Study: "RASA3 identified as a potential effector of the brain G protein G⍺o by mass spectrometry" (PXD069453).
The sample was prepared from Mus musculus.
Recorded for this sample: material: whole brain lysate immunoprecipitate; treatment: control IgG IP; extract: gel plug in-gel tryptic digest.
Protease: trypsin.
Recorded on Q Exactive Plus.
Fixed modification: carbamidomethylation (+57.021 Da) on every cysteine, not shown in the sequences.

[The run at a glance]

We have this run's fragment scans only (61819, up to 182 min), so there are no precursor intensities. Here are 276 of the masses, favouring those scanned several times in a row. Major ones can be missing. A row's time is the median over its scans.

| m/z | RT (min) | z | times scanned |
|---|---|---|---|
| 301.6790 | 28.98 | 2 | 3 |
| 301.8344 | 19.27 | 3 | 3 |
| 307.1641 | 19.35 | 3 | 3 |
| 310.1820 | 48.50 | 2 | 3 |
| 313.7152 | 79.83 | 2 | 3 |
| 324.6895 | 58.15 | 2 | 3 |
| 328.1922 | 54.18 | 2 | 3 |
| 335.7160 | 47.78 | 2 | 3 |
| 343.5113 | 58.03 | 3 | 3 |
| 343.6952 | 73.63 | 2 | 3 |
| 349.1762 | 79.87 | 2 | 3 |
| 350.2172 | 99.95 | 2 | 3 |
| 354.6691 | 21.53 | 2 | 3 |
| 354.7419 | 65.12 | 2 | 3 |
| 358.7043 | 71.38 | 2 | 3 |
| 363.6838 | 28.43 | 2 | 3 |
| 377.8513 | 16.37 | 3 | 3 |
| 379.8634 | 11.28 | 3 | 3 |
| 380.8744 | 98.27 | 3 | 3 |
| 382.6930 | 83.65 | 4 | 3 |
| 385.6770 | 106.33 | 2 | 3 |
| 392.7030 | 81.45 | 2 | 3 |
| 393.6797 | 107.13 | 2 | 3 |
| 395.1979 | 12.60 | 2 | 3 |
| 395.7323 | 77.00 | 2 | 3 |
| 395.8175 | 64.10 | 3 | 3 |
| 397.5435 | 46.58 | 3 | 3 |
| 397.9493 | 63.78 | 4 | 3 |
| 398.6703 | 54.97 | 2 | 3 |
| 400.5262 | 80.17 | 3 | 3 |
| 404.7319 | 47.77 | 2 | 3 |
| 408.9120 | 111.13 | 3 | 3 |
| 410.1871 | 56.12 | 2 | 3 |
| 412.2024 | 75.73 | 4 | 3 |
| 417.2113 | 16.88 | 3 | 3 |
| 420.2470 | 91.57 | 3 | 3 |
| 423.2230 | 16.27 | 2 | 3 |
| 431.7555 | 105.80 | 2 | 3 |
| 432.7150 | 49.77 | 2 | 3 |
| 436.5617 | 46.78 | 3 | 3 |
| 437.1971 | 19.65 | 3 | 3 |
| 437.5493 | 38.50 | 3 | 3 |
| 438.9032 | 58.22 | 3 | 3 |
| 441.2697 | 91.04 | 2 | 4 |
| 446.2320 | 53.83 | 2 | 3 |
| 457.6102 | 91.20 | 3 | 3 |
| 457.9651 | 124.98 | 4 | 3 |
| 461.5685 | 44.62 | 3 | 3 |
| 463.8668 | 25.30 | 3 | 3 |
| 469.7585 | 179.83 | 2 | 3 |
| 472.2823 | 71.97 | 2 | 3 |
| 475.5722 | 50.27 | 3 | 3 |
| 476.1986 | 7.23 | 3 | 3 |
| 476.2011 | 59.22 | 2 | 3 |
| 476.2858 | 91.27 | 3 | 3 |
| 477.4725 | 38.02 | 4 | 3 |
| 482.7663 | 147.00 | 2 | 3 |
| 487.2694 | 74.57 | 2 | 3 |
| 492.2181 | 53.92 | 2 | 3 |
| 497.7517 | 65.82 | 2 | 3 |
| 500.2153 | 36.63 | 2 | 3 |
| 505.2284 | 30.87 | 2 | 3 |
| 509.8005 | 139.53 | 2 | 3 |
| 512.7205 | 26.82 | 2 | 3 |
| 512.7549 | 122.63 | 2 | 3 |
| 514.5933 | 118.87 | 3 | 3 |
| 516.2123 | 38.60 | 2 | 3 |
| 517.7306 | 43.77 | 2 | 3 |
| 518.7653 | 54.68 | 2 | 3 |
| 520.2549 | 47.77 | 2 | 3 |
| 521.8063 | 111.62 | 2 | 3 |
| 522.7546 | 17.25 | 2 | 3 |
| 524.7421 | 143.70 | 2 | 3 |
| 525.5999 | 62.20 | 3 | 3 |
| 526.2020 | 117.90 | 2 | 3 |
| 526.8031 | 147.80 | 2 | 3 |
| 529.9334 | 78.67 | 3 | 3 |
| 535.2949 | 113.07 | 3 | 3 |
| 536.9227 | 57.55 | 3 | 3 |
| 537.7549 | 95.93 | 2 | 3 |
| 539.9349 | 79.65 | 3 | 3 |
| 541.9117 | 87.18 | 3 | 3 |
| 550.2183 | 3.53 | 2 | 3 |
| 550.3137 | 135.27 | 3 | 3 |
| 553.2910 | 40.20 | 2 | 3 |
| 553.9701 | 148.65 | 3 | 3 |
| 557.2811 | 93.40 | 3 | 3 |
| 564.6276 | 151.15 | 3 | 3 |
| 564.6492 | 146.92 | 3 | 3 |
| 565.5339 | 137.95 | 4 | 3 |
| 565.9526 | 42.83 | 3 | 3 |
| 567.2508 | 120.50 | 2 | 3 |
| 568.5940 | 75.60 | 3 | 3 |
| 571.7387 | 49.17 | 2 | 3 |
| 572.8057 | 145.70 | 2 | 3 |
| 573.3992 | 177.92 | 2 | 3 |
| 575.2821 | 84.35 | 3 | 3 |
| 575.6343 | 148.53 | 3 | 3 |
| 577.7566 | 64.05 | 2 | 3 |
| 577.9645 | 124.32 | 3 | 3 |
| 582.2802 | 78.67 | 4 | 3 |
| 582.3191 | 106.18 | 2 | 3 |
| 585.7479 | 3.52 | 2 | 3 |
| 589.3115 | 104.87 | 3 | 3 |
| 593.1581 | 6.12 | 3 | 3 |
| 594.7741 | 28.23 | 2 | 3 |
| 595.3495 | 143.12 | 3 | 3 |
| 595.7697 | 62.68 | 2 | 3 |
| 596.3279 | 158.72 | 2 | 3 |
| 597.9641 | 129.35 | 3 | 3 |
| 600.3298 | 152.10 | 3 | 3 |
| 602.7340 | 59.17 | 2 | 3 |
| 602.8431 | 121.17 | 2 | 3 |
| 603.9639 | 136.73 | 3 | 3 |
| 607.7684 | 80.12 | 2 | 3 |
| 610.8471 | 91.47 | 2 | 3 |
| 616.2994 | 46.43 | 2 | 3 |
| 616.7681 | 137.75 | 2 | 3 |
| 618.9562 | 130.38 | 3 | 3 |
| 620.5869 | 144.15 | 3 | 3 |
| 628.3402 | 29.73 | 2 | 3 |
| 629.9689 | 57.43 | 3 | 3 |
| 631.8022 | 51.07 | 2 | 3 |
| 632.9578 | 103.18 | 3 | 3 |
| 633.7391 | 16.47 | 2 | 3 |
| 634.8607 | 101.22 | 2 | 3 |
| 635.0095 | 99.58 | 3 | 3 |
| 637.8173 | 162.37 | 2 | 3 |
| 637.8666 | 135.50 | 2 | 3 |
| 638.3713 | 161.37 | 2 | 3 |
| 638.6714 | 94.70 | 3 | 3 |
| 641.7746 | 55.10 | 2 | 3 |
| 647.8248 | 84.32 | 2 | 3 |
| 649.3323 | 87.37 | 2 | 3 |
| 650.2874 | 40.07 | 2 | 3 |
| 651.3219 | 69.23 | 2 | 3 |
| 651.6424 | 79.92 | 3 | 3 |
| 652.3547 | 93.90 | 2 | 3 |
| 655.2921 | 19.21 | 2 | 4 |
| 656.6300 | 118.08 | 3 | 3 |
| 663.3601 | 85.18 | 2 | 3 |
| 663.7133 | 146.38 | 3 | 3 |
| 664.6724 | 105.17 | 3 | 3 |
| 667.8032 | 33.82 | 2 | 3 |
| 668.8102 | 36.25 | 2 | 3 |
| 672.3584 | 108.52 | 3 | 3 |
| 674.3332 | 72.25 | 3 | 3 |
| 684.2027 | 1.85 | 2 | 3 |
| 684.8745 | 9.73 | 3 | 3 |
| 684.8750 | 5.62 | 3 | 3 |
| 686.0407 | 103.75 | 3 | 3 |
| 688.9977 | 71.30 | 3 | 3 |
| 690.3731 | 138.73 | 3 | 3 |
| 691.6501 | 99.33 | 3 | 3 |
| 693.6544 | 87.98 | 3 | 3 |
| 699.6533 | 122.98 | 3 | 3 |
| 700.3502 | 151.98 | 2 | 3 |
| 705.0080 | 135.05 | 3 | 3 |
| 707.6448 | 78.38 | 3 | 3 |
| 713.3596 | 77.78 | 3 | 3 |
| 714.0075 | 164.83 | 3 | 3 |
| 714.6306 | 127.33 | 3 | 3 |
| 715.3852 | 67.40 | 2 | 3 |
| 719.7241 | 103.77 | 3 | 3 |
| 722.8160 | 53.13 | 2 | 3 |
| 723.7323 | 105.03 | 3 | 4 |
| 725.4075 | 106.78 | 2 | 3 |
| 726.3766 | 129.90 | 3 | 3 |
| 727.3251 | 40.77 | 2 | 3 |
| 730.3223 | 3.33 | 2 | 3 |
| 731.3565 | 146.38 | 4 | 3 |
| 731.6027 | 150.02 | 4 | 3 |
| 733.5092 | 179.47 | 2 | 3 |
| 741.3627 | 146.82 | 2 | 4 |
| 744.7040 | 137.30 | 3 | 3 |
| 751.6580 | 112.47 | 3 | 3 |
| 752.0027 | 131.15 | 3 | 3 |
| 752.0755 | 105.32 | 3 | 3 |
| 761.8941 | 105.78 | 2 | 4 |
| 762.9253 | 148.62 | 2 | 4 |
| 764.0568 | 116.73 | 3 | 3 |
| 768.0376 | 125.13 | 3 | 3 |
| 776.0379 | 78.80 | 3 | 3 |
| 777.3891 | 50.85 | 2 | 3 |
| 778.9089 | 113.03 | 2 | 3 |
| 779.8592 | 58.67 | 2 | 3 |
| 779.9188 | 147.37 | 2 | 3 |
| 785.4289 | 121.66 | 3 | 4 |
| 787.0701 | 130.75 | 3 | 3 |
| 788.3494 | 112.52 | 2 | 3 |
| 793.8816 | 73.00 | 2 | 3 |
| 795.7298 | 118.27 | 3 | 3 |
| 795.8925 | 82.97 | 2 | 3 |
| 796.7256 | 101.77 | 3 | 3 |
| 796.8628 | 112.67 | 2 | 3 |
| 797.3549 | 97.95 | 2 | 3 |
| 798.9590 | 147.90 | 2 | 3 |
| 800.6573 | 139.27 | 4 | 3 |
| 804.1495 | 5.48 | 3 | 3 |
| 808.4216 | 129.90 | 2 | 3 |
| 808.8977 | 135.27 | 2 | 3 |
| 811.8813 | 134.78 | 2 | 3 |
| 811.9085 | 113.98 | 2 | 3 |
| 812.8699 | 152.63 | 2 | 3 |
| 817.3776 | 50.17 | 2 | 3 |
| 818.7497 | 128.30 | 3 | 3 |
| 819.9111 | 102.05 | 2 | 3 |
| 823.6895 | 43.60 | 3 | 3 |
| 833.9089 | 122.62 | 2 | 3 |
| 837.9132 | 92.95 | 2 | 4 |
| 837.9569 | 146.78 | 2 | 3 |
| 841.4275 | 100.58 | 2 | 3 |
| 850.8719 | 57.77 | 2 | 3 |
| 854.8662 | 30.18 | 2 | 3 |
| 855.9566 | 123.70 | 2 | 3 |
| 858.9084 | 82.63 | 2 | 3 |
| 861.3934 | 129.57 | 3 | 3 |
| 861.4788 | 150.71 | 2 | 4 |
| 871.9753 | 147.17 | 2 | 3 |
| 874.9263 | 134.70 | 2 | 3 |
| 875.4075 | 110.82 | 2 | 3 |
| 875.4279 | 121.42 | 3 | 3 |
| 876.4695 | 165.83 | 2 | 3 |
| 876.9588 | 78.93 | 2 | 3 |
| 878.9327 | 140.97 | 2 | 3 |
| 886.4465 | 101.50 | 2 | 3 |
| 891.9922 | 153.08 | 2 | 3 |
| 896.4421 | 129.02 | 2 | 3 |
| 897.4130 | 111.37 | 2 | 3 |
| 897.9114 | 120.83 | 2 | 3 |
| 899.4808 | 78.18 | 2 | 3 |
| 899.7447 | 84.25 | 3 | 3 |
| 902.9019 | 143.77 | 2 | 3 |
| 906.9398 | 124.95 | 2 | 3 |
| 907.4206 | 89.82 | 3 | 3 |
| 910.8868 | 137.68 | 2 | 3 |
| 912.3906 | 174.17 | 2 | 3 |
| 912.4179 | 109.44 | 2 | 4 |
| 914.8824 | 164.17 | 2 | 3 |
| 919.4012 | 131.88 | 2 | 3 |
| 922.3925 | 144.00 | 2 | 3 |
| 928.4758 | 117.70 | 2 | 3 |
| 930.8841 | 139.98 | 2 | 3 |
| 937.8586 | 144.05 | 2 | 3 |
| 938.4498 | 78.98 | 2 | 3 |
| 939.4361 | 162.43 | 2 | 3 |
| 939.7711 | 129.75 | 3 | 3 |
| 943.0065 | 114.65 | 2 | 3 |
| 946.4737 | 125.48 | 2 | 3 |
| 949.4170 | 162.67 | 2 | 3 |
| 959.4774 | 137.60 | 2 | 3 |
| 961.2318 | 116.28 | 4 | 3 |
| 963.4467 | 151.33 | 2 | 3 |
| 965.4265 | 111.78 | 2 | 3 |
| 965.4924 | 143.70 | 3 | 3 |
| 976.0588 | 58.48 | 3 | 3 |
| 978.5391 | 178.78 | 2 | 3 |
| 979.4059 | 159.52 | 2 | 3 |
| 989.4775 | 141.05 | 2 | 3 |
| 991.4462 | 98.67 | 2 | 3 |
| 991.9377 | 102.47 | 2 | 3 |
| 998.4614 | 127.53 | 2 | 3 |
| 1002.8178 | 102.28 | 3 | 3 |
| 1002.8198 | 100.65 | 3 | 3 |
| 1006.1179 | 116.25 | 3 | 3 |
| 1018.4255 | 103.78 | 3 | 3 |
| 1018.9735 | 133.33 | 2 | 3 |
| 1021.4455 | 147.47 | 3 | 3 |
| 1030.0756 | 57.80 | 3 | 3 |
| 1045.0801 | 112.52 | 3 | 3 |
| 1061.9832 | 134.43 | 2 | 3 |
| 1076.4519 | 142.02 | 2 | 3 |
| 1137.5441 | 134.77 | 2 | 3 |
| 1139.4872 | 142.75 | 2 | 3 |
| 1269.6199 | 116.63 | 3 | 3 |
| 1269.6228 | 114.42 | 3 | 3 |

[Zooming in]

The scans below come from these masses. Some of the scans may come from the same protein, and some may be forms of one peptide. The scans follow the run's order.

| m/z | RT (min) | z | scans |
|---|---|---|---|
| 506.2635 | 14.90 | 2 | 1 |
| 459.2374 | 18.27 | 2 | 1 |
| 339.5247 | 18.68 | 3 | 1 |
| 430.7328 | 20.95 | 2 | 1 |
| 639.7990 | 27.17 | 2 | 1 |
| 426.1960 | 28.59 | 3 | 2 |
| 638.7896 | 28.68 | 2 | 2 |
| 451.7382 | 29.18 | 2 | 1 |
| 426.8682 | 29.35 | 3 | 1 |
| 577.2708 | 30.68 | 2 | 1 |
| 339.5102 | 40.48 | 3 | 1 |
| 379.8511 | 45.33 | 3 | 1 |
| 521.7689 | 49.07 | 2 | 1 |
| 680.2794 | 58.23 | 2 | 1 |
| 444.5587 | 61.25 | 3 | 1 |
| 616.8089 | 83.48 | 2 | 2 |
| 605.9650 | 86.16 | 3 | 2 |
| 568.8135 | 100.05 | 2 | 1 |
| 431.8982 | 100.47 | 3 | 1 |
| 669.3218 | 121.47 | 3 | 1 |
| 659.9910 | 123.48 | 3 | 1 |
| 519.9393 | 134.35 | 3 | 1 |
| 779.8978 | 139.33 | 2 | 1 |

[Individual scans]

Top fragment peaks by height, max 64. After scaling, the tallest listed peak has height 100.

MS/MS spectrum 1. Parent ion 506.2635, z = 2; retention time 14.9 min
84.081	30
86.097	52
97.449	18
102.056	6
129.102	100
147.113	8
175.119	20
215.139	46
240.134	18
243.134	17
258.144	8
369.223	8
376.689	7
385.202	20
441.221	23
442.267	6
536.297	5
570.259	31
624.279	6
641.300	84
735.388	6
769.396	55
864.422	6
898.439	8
Peaks accounted for: 84.081 [immonium K-17], 86.097 [immonium L/I], 102.056 [immonium E], 175.119 [y1], 215.139 [a2], 240.134 [int EK-18], 243.134 [b2], 258.144 [int EK], 376.689 [y6-17^2+], 385.202 [y6^2+], 441.221 [y3], 442.267 [b4], 570.259 [y4], 624.279 [y5-17], 641.300 [y5], 769.396 [y6], 898.439 [y7]
Assignment: LEKAEHER
Est. probability: 0.99
Protein: Spectrin beta chain, non-erythrocytic 1 (Sptbn1, Q62261)

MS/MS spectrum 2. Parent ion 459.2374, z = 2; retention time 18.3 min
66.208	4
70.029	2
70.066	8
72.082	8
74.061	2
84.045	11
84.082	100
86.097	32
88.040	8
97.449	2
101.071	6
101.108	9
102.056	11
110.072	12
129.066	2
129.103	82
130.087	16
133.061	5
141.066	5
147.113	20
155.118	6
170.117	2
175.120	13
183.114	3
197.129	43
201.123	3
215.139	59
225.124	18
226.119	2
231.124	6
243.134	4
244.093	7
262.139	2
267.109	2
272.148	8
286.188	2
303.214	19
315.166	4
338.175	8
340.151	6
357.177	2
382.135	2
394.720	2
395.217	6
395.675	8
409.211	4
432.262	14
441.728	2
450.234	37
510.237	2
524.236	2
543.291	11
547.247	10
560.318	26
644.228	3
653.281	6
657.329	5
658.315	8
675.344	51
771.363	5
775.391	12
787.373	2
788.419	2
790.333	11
Peaks accounted for: 84.045 [immonium E-18], 84.082 [immonium K-17], 86.097 [immonium L/I], 88.040 [immonium D], 101.071 [immonium Q], 101.108 [immonium K], 102.056 [a1], 129.103 [y1-18], 130.087 [y1-17], 147.113 [y1], 215.139 [a2], 225.124 [b2-18], 243.134 [b2], 244.093 [int DQ], 272.148 [y4-17^2+], 286.188 [y2-17], 303.214 [y2], 338.175 [y5^2+], 340.151 [b3-18], 357.177 [int LDQ], 394.720 [y6^2+], 432.262 [y3], 450.234 [precursor-18^2+], 543.291 [y4-17], 560.318 [y4], 657.329 [y5-18], 658.315 [y5-17], 675.344 [y5], 771.363 [b6], 788.419 [y6]
Assignment: ELDQERK
Est. probability: 0.99
Protein: Tropomyosin 1, alpha (Tpm1, E9Q455) (or a close relative)
Apparently also in the isolation window: KHEDFDK (2+, m/z 459.72): 262.139 [y2], 409.211 [y3], 524.236 [y4], 653.281 [y5], 790.333 [y6]

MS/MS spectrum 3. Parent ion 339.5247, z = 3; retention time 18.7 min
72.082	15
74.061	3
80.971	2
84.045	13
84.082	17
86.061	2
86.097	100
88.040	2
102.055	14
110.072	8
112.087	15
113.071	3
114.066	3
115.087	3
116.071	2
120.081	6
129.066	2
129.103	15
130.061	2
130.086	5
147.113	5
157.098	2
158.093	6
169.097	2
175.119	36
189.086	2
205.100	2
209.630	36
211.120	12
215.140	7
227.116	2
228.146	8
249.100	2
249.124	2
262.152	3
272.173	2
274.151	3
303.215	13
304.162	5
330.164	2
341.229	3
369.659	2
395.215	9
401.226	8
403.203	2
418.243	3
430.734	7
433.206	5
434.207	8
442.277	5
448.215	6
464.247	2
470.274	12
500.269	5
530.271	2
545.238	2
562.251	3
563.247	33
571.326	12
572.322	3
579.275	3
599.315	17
Peaks accounted for: 84.045 [immonium E-18], 86.097 [immonium L/I], 102.055 [immonium E], 112.087 [immonium R-17], 158.093 [y1-17], 175.119 [y1], 209.630 [y3^2+], 211.120 [b2-17], 228.146 [b2], 274.151 [y4^2+], 341.229 [b3], 395.215 [y6^2+], 401.226 [y3-17], 442.277 [a4], 470.274 [b4], 530.271 [y4-17], 599.315 [b5]
Assignment: ARLEESRR
Est. probability: 0.99
Protein: Spectrin beta chain, non-erythrocytic 1 (Sptbn1, Q62261)

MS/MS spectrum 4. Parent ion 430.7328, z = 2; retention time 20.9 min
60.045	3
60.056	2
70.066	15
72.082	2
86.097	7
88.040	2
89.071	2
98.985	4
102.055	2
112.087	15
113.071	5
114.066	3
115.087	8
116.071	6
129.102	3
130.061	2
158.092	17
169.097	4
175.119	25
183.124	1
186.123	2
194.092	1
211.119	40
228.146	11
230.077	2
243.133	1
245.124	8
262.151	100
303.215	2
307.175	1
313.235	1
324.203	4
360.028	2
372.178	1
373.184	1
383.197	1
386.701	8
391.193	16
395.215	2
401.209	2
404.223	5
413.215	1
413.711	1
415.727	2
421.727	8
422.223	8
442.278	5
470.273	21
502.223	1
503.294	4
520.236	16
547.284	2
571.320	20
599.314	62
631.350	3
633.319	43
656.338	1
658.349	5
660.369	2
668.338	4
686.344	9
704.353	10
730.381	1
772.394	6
Against scan 3, this peptide measures about 156.10 Da lighter. Shared peaks include scan 3's b2, b4, b5 and y1.
Peaks accounted for: 60.045 [immonium S], 86.097 [immonium L/I], 102.055 [immonium E], 112.087 [immonium R-17], 158.092 [y1-17], 175.119 [y1], 211.119 [b2-17], 228.146 [b2], 243.133 [int LE], 245.124 [y2-17], 262.151 [y2], 313.235 [a3], 324.203 [b3-17], 372.178 [int LEE], 373.184 [y3-18], 386.701 [y6-17^2+], 391.193 [y3], 395.215 [y6^2+], 421.727 [precursor-18^2+], 422.223 [precursor-17^2+], 442.278 [a4], 470.273 [b4], 502.223 [y4-18], 520.236 [y4], 571.320 [a5], 599.314 [b5], 633.319 [y5], 658.349 [a6], 668.338 [b6-18], 686.344 [b6], 772.394 [y6-17]
Assignment: ARLEESR
Est. probability: 0.99
Protein: Spectrin beta chain, non-erythrocytic 1 (Sptbn1, Q62261)

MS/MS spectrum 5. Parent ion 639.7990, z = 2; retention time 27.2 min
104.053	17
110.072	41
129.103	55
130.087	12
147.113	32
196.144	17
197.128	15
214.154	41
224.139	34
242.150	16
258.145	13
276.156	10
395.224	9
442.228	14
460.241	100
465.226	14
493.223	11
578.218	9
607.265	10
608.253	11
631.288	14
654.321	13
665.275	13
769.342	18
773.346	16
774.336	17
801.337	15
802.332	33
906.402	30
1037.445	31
Peaks accounted for: 104.053 [immonium M], 110.072 [immonium H], 129.103 [y1-18], 130.087 [y1-17], 147.113 [y1], 214.154 [a2], 224.139 [b2-18], 242.150 [b2], 258.145 [y2-18], 276.156 [y2], 442.228 [y4-18], 460.241 [y4], 493.223 [b4-17], 607.265 [b5-18], 608.253 [b5-17], 631.288 [precursor-17^2+], 654.321 [y6], 665.275 [b6-17], 769.342 [y7], 802.332 [b7-17], 906.402 [y8], 1037.445 [y9]
Assignment: QLMHN[+0.9840]GHPSEK
Est. probability: 0.99
Protein: Spectrin beta chain, non-erythrocytic 1 (Sptbn1, Q62261)

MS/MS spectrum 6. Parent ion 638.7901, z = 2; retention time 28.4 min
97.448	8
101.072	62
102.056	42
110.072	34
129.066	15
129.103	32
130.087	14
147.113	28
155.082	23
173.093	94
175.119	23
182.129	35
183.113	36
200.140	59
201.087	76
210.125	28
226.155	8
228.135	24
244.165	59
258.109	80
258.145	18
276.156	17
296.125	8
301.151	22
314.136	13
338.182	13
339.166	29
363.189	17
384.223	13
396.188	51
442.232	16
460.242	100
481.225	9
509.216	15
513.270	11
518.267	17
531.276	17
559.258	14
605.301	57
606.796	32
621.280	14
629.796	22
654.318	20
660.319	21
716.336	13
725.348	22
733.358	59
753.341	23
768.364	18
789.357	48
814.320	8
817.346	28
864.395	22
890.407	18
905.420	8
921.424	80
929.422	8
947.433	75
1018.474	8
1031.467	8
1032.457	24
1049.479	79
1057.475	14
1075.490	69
Compared with scan 5, the neutral mass is about 2.02 Da lighter. The peaks in common include scan 5's y1, y2, y4 and y6.
Peaks accounted for: 101.072 [immonium Q], 102.056 [immonium E], 110.072 [immonium H], 129.103 [y1-18], 130.087 [y1-17], 147.113 [y1], 258.145 [y2-18], 276.156 [y2], 363.189 [y3], 442.232 [y4-18], 460.242 [y4], 481.225 [a4], 509.216 [b4], 606.796 [precursor-64^2+], 629.796 [precursor-18^2+], 654.318 [y6], 753.341 [b7-64], 768.364 [y7], 817.346 [b7], 905.420 [y8]
Assignment: [-17.0265]-QLM[+15.9949]HNGHPSEK
Est. probability: 0.95
Protein: Spectrin beta chain, non-erythrocytic 1 (Sptbn1, Q62261)
Apparently also in the isolation window: AEGAGTEEEGTPK (2+, m/z 638.29): 201.087 [b2], 244.165 [y2], 258.109 [b3], 531.276 [y5], 660.319 [y6], 890.407 [y8], 947.433 [y9], 1018.474 [y10], 1075.490 [y11]

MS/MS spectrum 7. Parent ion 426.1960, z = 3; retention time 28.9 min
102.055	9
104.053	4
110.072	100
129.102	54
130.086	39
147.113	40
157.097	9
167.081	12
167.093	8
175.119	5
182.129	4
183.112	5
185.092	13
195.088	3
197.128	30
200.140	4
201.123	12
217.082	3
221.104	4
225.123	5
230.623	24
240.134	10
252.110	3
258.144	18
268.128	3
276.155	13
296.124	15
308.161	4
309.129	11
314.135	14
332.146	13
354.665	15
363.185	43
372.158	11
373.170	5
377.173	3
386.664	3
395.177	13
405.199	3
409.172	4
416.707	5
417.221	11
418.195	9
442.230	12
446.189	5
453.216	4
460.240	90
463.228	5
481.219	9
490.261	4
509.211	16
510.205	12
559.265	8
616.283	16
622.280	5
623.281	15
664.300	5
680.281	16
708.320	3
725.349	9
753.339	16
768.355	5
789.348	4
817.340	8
Same neutral mass as scan 6, in a different charge state and at about the same time. The peaks in common include scan 6's b4, b7, y1, y2, y3, y4 and y7.
Peaks accounted for: 102.055 [immonium E], 104.053 [immonium M], 110.072 [immonium H], 129.102 [y1-18], 130.086 [y1-17], 147.113 [y1], 157.097 [int PS-28], 167.081 [int PS-18], 167.093 [int GH-28], 185.092 [int PS], 195.088 [int GH], 197.128 [a2], 217.082 [int SE], 225.123 [b2], 230.623 [y4^2+], 252.110 [int HN], 258.144 [y2-18], 276.155 [y2], 296.124 [int PSE-18], 308.161 [b3-64], 309.129 [int HNG], 314.135 [int PSE], 363.185 [y3], 372.158 [b3], 409.172 [b7^2+], 442.230 [y4-18], 446.189 [int HNGH], 453.216 [y8^2+], 460.240 [y4], 481.219 [a4], 509.211 [b4], 559.265 [b5-64], 616.283 [b6-64], 680.281 [b6], 753.339 [b7-64], 768.355 [y7], 789.348 [a7], 817.340 [b7]
Assignment: [-17.0265]-QLM[+15.9949]HNGHPSEK
Est. probability: 0.99
Protein: Spectrin beta chain, non-erythrocytic 1 (Sptbn1, Q62261)

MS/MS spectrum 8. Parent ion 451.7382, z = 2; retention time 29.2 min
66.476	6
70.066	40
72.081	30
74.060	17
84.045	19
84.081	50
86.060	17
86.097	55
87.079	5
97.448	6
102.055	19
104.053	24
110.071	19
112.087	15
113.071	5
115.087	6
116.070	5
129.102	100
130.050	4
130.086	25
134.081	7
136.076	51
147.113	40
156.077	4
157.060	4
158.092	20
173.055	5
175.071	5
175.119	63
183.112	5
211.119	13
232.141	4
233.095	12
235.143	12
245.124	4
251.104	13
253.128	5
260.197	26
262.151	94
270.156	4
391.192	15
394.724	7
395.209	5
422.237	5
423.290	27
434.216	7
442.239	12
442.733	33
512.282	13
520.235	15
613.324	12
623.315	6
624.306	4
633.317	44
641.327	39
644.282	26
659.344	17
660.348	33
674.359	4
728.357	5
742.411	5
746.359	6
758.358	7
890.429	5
Compared with scan 4, this peptide measures about 42.01 Da heavier. The peaks in common include that scan's y1, y2, y3, y4, y5 and y6^2+. Moved by the same mass: that scan's b2 to 270.156, b4 to 512.282, b5 to 641.327, b6 to 728.357.
Peaks accounted for: 84.045 [immonium E-18], 86.060 [a1], 86.097 [immonium L/I], 102.055 [immonium E], 112.087 [immonium R-17], 158.092 [y1-17], 175.119 [y1], 245.124 [y2-17], 253.128 [b2-17], 262.151 [y2], 270.156 [b2], 391.192 [y3], 395.209 [y6^2+], 442.733 [precursor-18^2+], 512.282 [b4], 520.235 [y4], 623.315 [b5-18], 624.306 [b5-17], 633.317 [y5], 641.327 [b5], 728.357 [b6]
Assignment: [+42.0106]-ARLEESR
Est. probability: 0.85
Protein: Spectrin beta chain, non-erythrocytic 1 (Sptbn1, Q62261)

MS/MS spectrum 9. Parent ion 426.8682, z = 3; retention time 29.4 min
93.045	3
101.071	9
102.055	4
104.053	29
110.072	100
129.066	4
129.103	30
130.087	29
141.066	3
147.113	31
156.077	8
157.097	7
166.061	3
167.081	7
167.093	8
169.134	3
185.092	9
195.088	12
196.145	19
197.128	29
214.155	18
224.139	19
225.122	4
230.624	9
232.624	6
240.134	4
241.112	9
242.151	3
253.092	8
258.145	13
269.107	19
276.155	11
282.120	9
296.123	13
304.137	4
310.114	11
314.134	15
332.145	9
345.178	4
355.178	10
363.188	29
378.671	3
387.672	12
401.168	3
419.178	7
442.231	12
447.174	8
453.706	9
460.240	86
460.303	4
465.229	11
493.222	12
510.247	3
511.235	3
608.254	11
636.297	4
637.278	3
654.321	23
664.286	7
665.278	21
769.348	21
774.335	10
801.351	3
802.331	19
The same neutral mass as scan 5, in a different charge state, but 2 min later. Shared peaks include that scan's b2, y1, y2, y4, y6 and y7.
Peaks accounted for: 101.071 [a1], 102.055 [immonium E], 104.053 [immonium M], 110.072 [immonium H], 129.103 [y1-18], 130.087 [y1-17], 147.113 [y1], 157.097 [int PS-28], 167.081 [int PS-18], 167.093 [int GH-28], 185.092 [int PS], 195.088 [int GH], 214.155 [a2], 224.139 [b2-18], 225.122 [b2-17], 230.624 [y4^2+], 241.112 [int MH-28], 242.151 [b2], 253.092 [int HN[+0.9840]], 258.145 [y2-18], 269.107 [int MH], 276.155 [y2], 296.123 [int PSE-18], 304.137 [b5-18^2+], 310.114 [int HN[+0.9840]G], 314.134 [int PSE], 345.178 [y3-18], 355.178 [b3-18], 363.188 [y3], 442.231 [y4-18], 447.174 [int HN[+0.9840]GH], 453.706 [y8^2+], 460.240 [y4], 493.222 [b4-17], 510.247 [b4], 608.254 [b5-17], 654.321 [y6], 664.286 [b6-18], 665.278 [b6-17], 769.348 [y7], 801.351 [b7-18], 802.331 [b7-17]
Assignment: QLMHN[+0.9840]GHPSEK
Est. probability: 0.99
Protein: Spectrin beta chain, non-erythrocytic 1 (Sptbn1, Q62261)

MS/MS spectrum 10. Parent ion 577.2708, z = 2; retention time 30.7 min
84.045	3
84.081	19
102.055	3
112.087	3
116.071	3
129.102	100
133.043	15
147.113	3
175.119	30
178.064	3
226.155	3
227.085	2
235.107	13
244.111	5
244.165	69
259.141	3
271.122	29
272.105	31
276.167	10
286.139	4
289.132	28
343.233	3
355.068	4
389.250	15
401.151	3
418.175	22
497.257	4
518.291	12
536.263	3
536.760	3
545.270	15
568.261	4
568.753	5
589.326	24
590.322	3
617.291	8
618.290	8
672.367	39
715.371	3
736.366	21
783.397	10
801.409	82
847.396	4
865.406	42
Peaks accounted for: 84.045 [immonium E-18], 84.081 [immonium K-17], 102.055 [immonium E], 112.087 [immonium R-17], 133.043 [a1], 175.119 [y1], 259.141 [y2-17], 271.122 [b2-18], 272.105 [b2-17], 276.167 [y2], 289.132 [b2], 389.250 [y3], 401.151 [b3-17], 418.175 [b3], 497.257 [y8^2+], 518.291 [y4], 545.270 [precursor-64^2+], 568.261 [precursor-18^2+], 568.753 [precursor-17^2+], 589.326 [y5], 672.367 [y6-64], 736.366 [y6], 801.409 [y7-64], 847.396 [y7-18], 865.406 [y7]
Assignment: CKEM[+15.9949]AELTR
Est. probability: 0.99
Protein: Spectrin beta chain, non-erythrocytic 1 (Sptbn1, Q62261)

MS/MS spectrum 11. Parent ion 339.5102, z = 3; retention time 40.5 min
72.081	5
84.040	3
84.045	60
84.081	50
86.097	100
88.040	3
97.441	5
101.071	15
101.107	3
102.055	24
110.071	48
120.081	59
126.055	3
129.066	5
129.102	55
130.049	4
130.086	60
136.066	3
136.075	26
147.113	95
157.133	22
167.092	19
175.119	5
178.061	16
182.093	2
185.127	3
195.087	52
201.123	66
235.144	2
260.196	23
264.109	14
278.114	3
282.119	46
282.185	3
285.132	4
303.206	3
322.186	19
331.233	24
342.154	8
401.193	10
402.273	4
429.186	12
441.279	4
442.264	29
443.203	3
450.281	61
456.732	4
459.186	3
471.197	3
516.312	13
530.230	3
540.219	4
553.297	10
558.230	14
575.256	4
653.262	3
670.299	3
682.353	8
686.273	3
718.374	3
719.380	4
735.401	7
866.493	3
Peaks accounted for: 84.045 [immonium E-18], 84.081 [immonium K-17], 86.097 [immonium L/I], 101.071 [immonium Q], 101.107 [immonium K], 102.055 [immonium E], 110.071 [immonium H], 120.081 [immonium F], 129.102 [y1-18], 130.086 [y1-17], 147.113 [y1], 157.133 [int AI-28], 167.092 [int GH-28], 185.127 [int AI], 195.087 [int GH], 260.196 [y2], 264.109 [b3-18], 282.119 [b3], 285.132 [int HF], 331.233 [y3], 342.154 [int GHF], 401.193 [a4], 429.186 [b4], 441.279 [y4-18], 442.264 [y4-17], 456.732 [y8-17^2+], 471.197 [int GHFE], 530.230 [a5], 540.219 [b5-18], 558.230 [b5], 718.374 [y6-17], 735.401 [y6]
Assignment: SGHFEQAIK
Est. probability: 0.99
Protein: Spectrin beta chain, non-erythrocytic 1 (Sptbn1, Q62261)

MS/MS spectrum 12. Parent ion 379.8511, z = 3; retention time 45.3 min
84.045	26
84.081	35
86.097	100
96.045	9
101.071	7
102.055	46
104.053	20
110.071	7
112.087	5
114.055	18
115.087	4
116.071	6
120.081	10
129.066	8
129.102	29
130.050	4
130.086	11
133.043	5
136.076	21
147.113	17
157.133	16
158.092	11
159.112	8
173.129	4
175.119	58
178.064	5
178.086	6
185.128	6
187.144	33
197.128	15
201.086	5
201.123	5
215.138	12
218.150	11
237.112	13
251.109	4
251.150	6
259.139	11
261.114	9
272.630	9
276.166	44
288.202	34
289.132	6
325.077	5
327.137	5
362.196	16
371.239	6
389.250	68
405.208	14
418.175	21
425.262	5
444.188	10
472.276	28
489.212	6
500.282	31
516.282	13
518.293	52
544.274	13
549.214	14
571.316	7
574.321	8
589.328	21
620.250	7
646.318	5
Relative to scan 10, this peptide measures about 16.00 Da lighter. The peaks in common include that scan's b2, b3, y1, y2, y3, y4 and y5.
Peaks accounted for: 84.045 [immonium E-18], 84.081 [immonium K-17], 86.097 [immonium L/I], 102.055 [immonium E], 104.053 [immonium M], 112.087 [immonium R-17], 133.043 [a1], 158.092 [y1-17], 175.119 [y1], 187.144 [int LT-28], 197.128 [int LT-18], 201.086 [int AE], 215.138 [int LT], 259.139 [y2-17], 276.166 [y2], 289.132 [b2], 371.239 [y3-18], 389.250 [y3], 418.175 [b3], 500.282 [y4-18], 518.293 [y4], 549.214 [b4], 571.316 [y5-18], 589.328 [y5], 620.250 [b5]
Assignment: CKEMAELTR
Est. probability: 0.99
Protein: Spectrin beta chain, non-erythrocytic 1 (Sptbn1, Q62261)

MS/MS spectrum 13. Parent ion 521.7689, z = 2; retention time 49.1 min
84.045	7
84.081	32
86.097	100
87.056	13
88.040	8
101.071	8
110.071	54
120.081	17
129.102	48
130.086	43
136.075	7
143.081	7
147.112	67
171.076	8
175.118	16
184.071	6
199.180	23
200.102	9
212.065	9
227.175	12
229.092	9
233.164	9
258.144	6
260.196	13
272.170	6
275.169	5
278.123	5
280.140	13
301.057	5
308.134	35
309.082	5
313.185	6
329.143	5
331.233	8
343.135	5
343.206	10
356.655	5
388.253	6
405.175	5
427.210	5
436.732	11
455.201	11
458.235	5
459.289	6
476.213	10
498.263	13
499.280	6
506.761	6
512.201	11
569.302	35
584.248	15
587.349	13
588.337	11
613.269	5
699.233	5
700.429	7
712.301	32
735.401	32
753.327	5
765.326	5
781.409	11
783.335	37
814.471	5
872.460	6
Compared with scan 11, the neutral mass is about 26.01 Da heavier. Recurring here: scan 11's y1, y2, y3 and y6. Moved by the same mass: scan 11's b3 to 308.134, b4 to 455.201, b5 to 584.248.
Peaks accounted for: 84.045 [immonium E-18], 84.081 [immonium K-17], 86.097 [immonium L/I], 101.071 [immonium Q], 110.071 [immonium H], 120.081 [immonium F], 129.102 [y1-18], 130.086 [y1-17], 143.081 [a2], 147.112 [y1], 171.076 [b2], 200.102 [int QA], 260.196 [y2], 280.140 [a3], 308.134 [b3], 313.185 [int QAI], 329.143 [int EQA], 331.233 [y3], 356.655 [b6^2+], 405.175 [int FEQ], 427.210 [a4], 436.732 [y7^2+], 455.201 [b4], 459.289 [y4], 476.213 [int FEQA], 584.248 [b5], 588.337 [y5], 712.301 [b6], 735.401 [y6], 765.326 [b7-18], 783.335 [b7], 872.460 [y7]
Assignment: [+26.0157]-SGHFEQAIK
Est. probability: 0.85
Protein: Spectrin beta chain, non-erythrocytic 1 (Sptbn1, Q62261)

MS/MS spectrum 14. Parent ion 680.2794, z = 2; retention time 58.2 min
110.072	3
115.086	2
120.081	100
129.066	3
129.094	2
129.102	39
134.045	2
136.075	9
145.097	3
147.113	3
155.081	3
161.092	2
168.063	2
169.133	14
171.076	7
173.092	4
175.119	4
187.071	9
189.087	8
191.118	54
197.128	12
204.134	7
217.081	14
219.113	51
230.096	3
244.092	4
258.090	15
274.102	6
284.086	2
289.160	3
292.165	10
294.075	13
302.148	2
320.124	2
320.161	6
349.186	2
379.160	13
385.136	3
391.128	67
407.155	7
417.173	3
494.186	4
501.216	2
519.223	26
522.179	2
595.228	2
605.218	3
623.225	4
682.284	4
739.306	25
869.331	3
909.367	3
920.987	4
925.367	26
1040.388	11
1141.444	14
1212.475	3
Peaks accounted for: 120.081 [immonium F], 134.045 [y1], 136.075 [immonium Y], 145.097 [int AT-28], 155.081 [int AT-18], 173.092 [int AT], 187.071 [int GE], 189.087 [int TD-28], 191.118 [a2], 217.081 [int TD], 219.113 [b2], 230.096 [int PC-28], 244.092 [int GEG], 258.090 [int PC], 274.102 [int TDG], 292.165 [a3], 294.075 [y2], 302.148 [b3-18], 320.161 [b3], 349.186 [int GYK], 391.128 [y3], 407.155 [int GEGY], 417.173 [b4-18], 501.216 [y4-18], 519.223 [y4], 682.284 [y5], 739.306 [y6], 925.367 [y8], 1040.388 [y9], 1141.444 [y10], 1212.475 [y11]
Assignment: FATDGEGYKPCD
Est. probability: 0.99
Protein: Spectrin beta chain, non-erythrocytic 1 (Sptbn1, Q62261)

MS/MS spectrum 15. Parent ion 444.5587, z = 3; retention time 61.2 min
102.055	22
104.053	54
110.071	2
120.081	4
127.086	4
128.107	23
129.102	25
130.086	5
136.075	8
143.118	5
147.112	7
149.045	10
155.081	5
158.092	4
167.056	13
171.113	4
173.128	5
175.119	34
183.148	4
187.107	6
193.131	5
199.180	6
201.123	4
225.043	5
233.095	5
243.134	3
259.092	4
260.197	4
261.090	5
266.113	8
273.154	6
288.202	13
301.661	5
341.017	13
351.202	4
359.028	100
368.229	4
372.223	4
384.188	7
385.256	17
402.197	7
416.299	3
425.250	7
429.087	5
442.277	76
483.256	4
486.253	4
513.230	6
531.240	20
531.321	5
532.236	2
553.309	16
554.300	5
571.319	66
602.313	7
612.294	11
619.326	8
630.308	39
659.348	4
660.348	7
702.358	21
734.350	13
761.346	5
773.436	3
Peaks accounted for: 102.055 [immonium E], 104.053 [immonium M], 127.086 [int GP-28], 155.081 [int GP], 158.092 [y1-17], 175.119 [y1], 193.131 [y3^2+], 233.095 [int ME-28], 259.092 [int EE], 261.090 [int ME], 273.154 [b3], 288.202 [y2], 368.229 [y3-17], 384.188 [b4-18], 385.256 [y3], 402.197 [b4], 425.250 [y4-17], 442.277 [y4], 486.253 [int KEEV], 513.230 [b5-18], 531.240 [b5], 553.309 [y5-18], 571.319 [y5], 602.313 [a6], 612.294 [b6-18], 630.308 [b6], 702.358 [y6], 761.346 [b7]
Assignment: SGKEEVMEGPLR
Est. probability: 0.99
Protein: Intercellular adhesion molecule 5 (Icam5, Q60625)

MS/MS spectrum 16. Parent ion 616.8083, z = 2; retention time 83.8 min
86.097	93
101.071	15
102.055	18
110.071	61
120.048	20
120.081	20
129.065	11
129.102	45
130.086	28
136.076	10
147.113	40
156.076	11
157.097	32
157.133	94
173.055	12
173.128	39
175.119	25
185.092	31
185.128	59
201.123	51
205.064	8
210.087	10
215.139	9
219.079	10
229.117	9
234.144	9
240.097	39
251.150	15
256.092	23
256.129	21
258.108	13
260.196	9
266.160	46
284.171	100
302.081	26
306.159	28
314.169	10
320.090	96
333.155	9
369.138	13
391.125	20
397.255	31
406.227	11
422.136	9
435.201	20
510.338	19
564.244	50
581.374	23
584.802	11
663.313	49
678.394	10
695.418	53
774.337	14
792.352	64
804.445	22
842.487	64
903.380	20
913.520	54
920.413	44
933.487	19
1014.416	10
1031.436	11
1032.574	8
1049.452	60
Peaks accounted for: 86.097 [immonium L/I], 110.071 [immonium H], 120.081 [immonium F], 129.102 [y1-18], 130.086 [y1-17], 147.113 [y1], 173.055 [b2], 256.092 [b3-64], 266.160 [y2-18], 284.171 [y2], 302.081 [b3-18], 320.090 [b3], 333.155 [int AFN], 391.125 [b4], 397.255 [y3], 510.338 [y4], 581.374 [y5], 678.394 [y6-17], 695.418 [y6], 842.487 [y7], 913.520 [y8]
Assignment: DGM[+15.9949]AFNALIHK
Est. probability: 0.99
Protein: Spectrin beta chain, non-erythrocytic 1 (Sptbn1, Q62261)

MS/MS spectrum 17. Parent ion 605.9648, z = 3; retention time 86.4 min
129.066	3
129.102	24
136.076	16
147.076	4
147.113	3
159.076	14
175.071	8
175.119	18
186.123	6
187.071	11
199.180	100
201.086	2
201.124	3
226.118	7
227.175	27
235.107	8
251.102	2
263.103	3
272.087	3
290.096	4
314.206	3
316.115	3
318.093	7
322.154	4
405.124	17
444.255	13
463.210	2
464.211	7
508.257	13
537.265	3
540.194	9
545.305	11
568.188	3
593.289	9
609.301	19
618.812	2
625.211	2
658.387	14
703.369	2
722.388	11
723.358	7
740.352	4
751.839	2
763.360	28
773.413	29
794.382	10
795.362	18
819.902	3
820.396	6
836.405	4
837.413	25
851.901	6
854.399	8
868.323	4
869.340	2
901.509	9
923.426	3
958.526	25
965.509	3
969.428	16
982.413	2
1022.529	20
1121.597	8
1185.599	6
Peaks accounted for: 136.076 [immonium Y], 147.076 [int SS-28], 175.071 [int SS], 175.119 [y1], 186.123 [int GK], 199.180 [a2], 201.124 [int LS], 227.175 [b2], 272.087 [int SSD-18], 290.096 [int SSD], 314.206 [b3], 318.093 [int SDD], 322.154 [y2], 405.124 [int SSDD], 444.255 [y4-64], 464.211 [int DYGK], 508.257 [y4], 545.305 [y5-64], 609.301 [y5], 658.387 [y6-64], 722.388 [y6], 751.839 [y13^2+], 763.360 [y14-64^2+], 773.413 [y7-64], 795.362 [y14^2+], 819.902 [y15-64^2+], 820.396 [y7-17], 837.413 [y7], 851.901 [y15^2+], 901.509 [y8-64], 958.526 [y9-64], 965.509 [y8], 1022.529 [y9], 1121.597 [y10-64], 1185.599 [y10]
Assignment: ILSSDDYGKDLTSVM[+15.9949]R
Est. probability: 0.99
Protein: Spectrin beta chain, non-erythrocytic 1 (Sptbn1, Q62261)

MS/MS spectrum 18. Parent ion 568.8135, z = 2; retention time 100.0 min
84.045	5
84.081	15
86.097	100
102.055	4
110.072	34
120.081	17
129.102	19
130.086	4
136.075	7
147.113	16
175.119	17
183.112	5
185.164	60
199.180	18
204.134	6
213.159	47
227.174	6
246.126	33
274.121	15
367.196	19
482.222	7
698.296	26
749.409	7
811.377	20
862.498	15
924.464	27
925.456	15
Peaks accounted for: 84.081 [immonium K-17], 86.097 [immonium L/I], 129.102 [y1-18], 130.086 [y1-17], 136.075 [immonium Y], 147.113 [y1], 185.164 [a2], 199.180 [int LL-28], 204.134 [y2], 213.159 [b2], 227.174 [int LL], 367.196 [y3], 482.222 [y4], 698.296 [y6], 811.377 [y7], 924.464 [y8]
Assignment: VLLLSQ[+0.9840]DYGK
Est. probability: 0.95
Protein: Spectrin beta chain, non-erythrocytic 1 (Sptbn1, Q62261)

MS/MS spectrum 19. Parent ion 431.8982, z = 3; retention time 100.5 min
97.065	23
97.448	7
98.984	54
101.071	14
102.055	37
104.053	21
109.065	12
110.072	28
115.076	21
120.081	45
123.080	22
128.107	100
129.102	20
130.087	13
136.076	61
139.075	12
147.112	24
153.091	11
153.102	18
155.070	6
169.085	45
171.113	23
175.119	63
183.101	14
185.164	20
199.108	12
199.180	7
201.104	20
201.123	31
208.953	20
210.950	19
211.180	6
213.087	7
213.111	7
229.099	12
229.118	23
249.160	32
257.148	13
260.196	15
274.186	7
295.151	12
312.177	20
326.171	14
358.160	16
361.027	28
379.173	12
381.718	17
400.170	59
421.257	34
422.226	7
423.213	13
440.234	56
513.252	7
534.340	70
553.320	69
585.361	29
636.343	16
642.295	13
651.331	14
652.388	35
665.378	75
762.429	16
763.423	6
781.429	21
Peaks accounted for: 101.071 [immonium Q], 102.055 [immonium E], 110.072 [immonium H], 128.107 [a1], 175.119 [y1], 257.148 [a2], 295.151 [y2-17], 312.177 [y2], 358.160 [int EDL], 400.170 [b3], 422.226 [y3-18], 423.213 [y3-17], 440.234 [y3], 513.252 [b4], 553.320 [y4], 642.295 [b5], 652.388 [y5], 763.423 [y6-18], 781.429 [y6]
Assignment: [+42.0106]-LEDLEVIQHR
Est. probability: 0.90
Protein: Spectrin beta chain, non-erythrocytic 1 (Sptbn1, Q62261)

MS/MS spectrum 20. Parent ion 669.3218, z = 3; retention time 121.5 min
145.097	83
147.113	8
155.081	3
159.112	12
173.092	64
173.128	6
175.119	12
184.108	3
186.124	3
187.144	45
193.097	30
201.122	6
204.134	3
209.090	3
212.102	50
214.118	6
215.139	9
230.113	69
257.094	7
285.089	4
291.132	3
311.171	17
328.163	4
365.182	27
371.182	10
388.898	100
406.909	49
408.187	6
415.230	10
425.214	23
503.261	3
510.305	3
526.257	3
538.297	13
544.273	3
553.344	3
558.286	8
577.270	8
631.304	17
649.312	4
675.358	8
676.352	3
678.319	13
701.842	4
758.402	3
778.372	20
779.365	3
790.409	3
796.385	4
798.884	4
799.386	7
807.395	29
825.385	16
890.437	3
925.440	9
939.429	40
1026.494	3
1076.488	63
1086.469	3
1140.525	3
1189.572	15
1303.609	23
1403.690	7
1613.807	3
Peaks accounted for: 145.097 [a2], 155.081 [b2-18], 173.092 [b2], 175.119 [y1], 186.124 [int NV-28], 212.102 [b3-18], 214.118 [int NV], 230.113 [b3], 311.171 [int PNV], 328.163 [int NVN], 425.214 [int PNVN], 538.297 [int PNVNI], 577.270 [y4], 675.358 [int PNVNIH], 678.319 [y5], 701.842 [y11^2+], 798.884 [y13-17^2+], 799.386 [y13-17^2+ isotope], 807.395 [y13^2+], 825.385 [y6], 939.429 [y7], 1076.488 [y8], 1189.572 [y9], 1303.609 [y10]
Assignment: TAGYPNVNIHNFTTS[+27.9949]WR
Est. probability: 0.55
Runners-up: TAGYPNVNIHNFTT[+27.9949]SWR (confidence 0.35)
Localization is not certain.
Protein: Spectrin beta chain, non-erythrocytic 1 (Sptbn1, Q62261)

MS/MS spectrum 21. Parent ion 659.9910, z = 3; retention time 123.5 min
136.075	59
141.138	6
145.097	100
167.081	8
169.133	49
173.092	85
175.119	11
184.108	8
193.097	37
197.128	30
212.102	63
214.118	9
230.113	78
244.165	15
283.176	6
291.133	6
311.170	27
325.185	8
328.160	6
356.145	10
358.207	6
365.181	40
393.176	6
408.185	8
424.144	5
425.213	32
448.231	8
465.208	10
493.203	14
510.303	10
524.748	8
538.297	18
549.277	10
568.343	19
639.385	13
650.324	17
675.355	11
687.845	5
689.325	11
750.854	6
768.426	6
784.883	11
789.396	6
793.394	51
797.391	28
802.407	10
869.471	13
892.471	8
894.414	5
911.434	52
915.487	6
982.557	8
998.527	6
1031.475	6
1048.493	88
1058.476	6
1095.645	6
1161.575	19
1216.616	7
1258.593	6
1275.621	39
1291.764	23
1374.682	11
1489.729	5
Peaks accounted for: 136.075 [immonium Y], 145.097 [a2], 173.092 [b2], 175.119 [y1], 212.102 [b3-18], 214.118 [int NV], 230.113 [b3], 311.170 [int PNV], 328.160 [int NVN], 365.181 [a4], 393.176 [b4], 425.213 [int PNVN], 448.231 [y3], 524.748 [y8^2+], 538.297 [int PNVNI], 549.277 [y4], 650.324 [y5], 675.355 [int PNVNIH], 687.845 [y11^2+], 784.883 [y13-17^2+], 793.394 [y13^2+], 797.391 [y6], 894.414 [y7-17], 911.434 [y7], 1031.475 [y8-17], 1048.493 [y8], 1161.575 [y9], 1258.593 [y10-17], 1275.621 [y10], 1374.682 [y11]
Assignment: TAGYPNVNIHNFTTSWR
Est. probability: 0.99
Protein: Spectrin beta chain, non-erythrocytic 1 (Sptbn1, Q62261)

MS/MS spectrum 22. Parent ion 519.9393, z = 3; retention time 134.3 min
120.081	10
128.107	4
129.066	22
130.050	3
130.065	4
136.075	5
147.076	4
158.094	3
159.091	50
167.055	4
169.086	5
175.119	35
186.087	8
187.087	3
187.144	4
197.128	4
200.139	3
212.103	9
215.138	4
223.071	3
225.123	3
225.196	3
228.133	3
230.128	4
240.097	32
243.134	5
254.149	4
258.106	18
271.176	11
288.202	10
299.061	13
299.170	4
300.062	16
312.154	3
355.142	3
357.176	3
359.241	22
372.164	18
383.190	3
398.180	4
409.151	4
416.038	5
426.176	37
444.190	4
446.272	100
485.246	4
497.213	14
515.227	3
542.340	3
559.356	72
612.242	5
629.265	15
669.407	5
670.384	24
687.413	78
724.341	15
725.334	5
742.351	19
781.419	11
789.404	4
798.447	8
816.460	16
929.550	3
Peaks accounted for: 158.094 [y1-17], 159.091 [immonium W], 175.119 [y1], 186.087 [int AN], 200.139 [int NL-28], 215.138 [int LE-28], 225.123 [int LE-18], 228.133 [int NL], 240.097 [b2-18], 243.134 [int LE], 258.106 [b2], 271.176 [y2-17], 288.202 [y2], 299.170 [int ANL], 357.176 [int NLE], 359.241 [y3], 372.164 [int WAN], 426.176 [b3-18], 444.190 [b3], 446.272 [y4], 497.213 [b4-18], 515.227 [b4], 559.356 [y5], 612.242 [b5-17], 629.265 [b5], 669.407 [y6-18], 670.384 [y6-17], 687.413 [y6], 724.341 [b6-18], 725.334 [b6-17], 742.351 [b6], 798.447 [y7-18], 816.460 [y7], 929.550 [y8]
Assignment: EQWANLEQLSAIR
Est. probability: 0.99
Protein: Spectrin beta chain, non-erythrocytic 1 (Sptbn1, Q62261)

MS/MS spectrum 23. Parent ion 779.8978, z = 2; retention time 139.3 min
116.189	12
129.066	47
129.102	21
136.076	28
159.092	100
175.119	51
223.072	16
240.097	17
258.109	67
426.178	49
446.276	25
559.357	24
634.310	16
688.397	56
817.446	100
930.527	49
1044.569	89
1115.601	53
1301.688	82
Compared with scan 22, the neutral mass is about 0.98 Da heavier. Shared peaks include scan 22's b2, y1, y4 and y5. Shifted by that mass: that scan's y6 to 688.397, y7 to 817.446, y8 to 930.527.
Peaks accounted for: 159.092 [immonium W], 175.119 [y1], 240.097 [b2-18], 258.109 [b2], 426.178 [b3-18], 446.276 [y4], 559.357 [y5], 688.397 [y6], 817.446 [y7], 930.527 [y8], 1044.569 [y9], 1115.601 [y10], 1301.688 [y11]
Assignment: EQWANLEQ[+0.9840]LSAIR
Est. probability: 0.99
Protein: Spectrin beta chain, non-erythrocytic 1 (Sptbn1, Q62261)

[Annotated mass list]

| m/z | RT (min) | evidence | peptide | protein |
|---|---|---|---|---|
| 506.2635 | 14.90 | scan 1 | LEKAEHER | Sptbn1 |
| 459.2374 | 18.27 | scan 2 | ELDQERK | Tpm1 (or a close relative) |
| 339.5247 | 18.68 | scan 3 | ARLEESRR | Sptbn1 |
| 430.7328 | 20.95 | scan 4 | ARLEESR | Sptbn1 |
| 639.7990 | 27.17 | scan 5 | QLMHN[+0.9840]GHPSEK | Sptbn1 |
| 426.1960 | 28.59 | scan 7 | [-17.0265]-QLM[+15.9949]HNGHPSEK | Sptbn1 |
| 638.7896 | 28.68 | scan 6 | [-17.0265]-QLM[+15.9949]HNGHPSEK | Sptbn1 |
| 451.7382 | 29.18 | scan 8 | [+42.0106]-ARLEESR | Sptbn1 |
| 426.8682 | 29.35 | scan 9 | QLMHN[+0.9840]GHPSEK | Sptbn1 |
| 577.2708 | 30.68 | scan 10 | CKEM[+15.9949]AELTR | Sptbn1 |
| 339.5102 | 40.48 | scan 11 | SGHFEQAIK | Sptbn1 |
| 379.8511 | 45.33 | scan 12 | CKEMAELTR | Sptbn1 |
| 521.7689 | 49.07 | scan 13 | [+26.0157]-SGHFEQAIK | Sptbn1 |
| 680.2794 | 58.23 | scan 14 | FATDGEGYKPCD | Sptbn1 |
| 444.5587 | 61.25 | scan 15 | SGKEEVMEGPLR | Icam5 |
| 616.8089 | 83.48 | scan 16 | DGM[+15.9949]AFNALIHK | Sptbn1 |
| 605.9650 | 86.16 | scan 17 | ILSSDDYGKDLTSVM[+15.9949]R | Sptbn1 |
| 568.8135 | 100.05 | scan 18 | VLLLSQ[+0.9840]DYGK | Sptbn1 |
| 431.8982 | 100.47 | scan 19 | [+42.0106]-LEDLEVIQHR | Sptbn1 |
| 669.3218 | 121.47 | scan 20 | TAGYPNVNIHNFTTS[+27.9949]WR (site uncertain) | Sptbn1 |
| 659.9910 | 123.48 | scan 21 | TAGYPNVNIHNFTTSWR | Sptbn1 |
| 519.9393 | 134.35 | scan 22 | EQWANLEQLSAIR | Sptbn1 |
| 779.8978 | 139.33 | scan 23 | EQWANLEQ[+0.9840]LSAIR | Sptbn1 |

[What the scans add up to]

- Scans 1, 3, 4, 5, 6, 7, 8, 9, 10, 11, 12, 13, 14, 16, 17, 18, 19, 20, 21, 22 and 23: 13 peptides of Spectrin beta chain, non-erythrocytic 1 (Sptbn1, Q62261). These scans cover residues 187-214, 399-406, 549-558, 594-605, 632-639, 660-675, 691-699, 724-736, 831-839, 881-890 and 914-924 of its 2363 residues.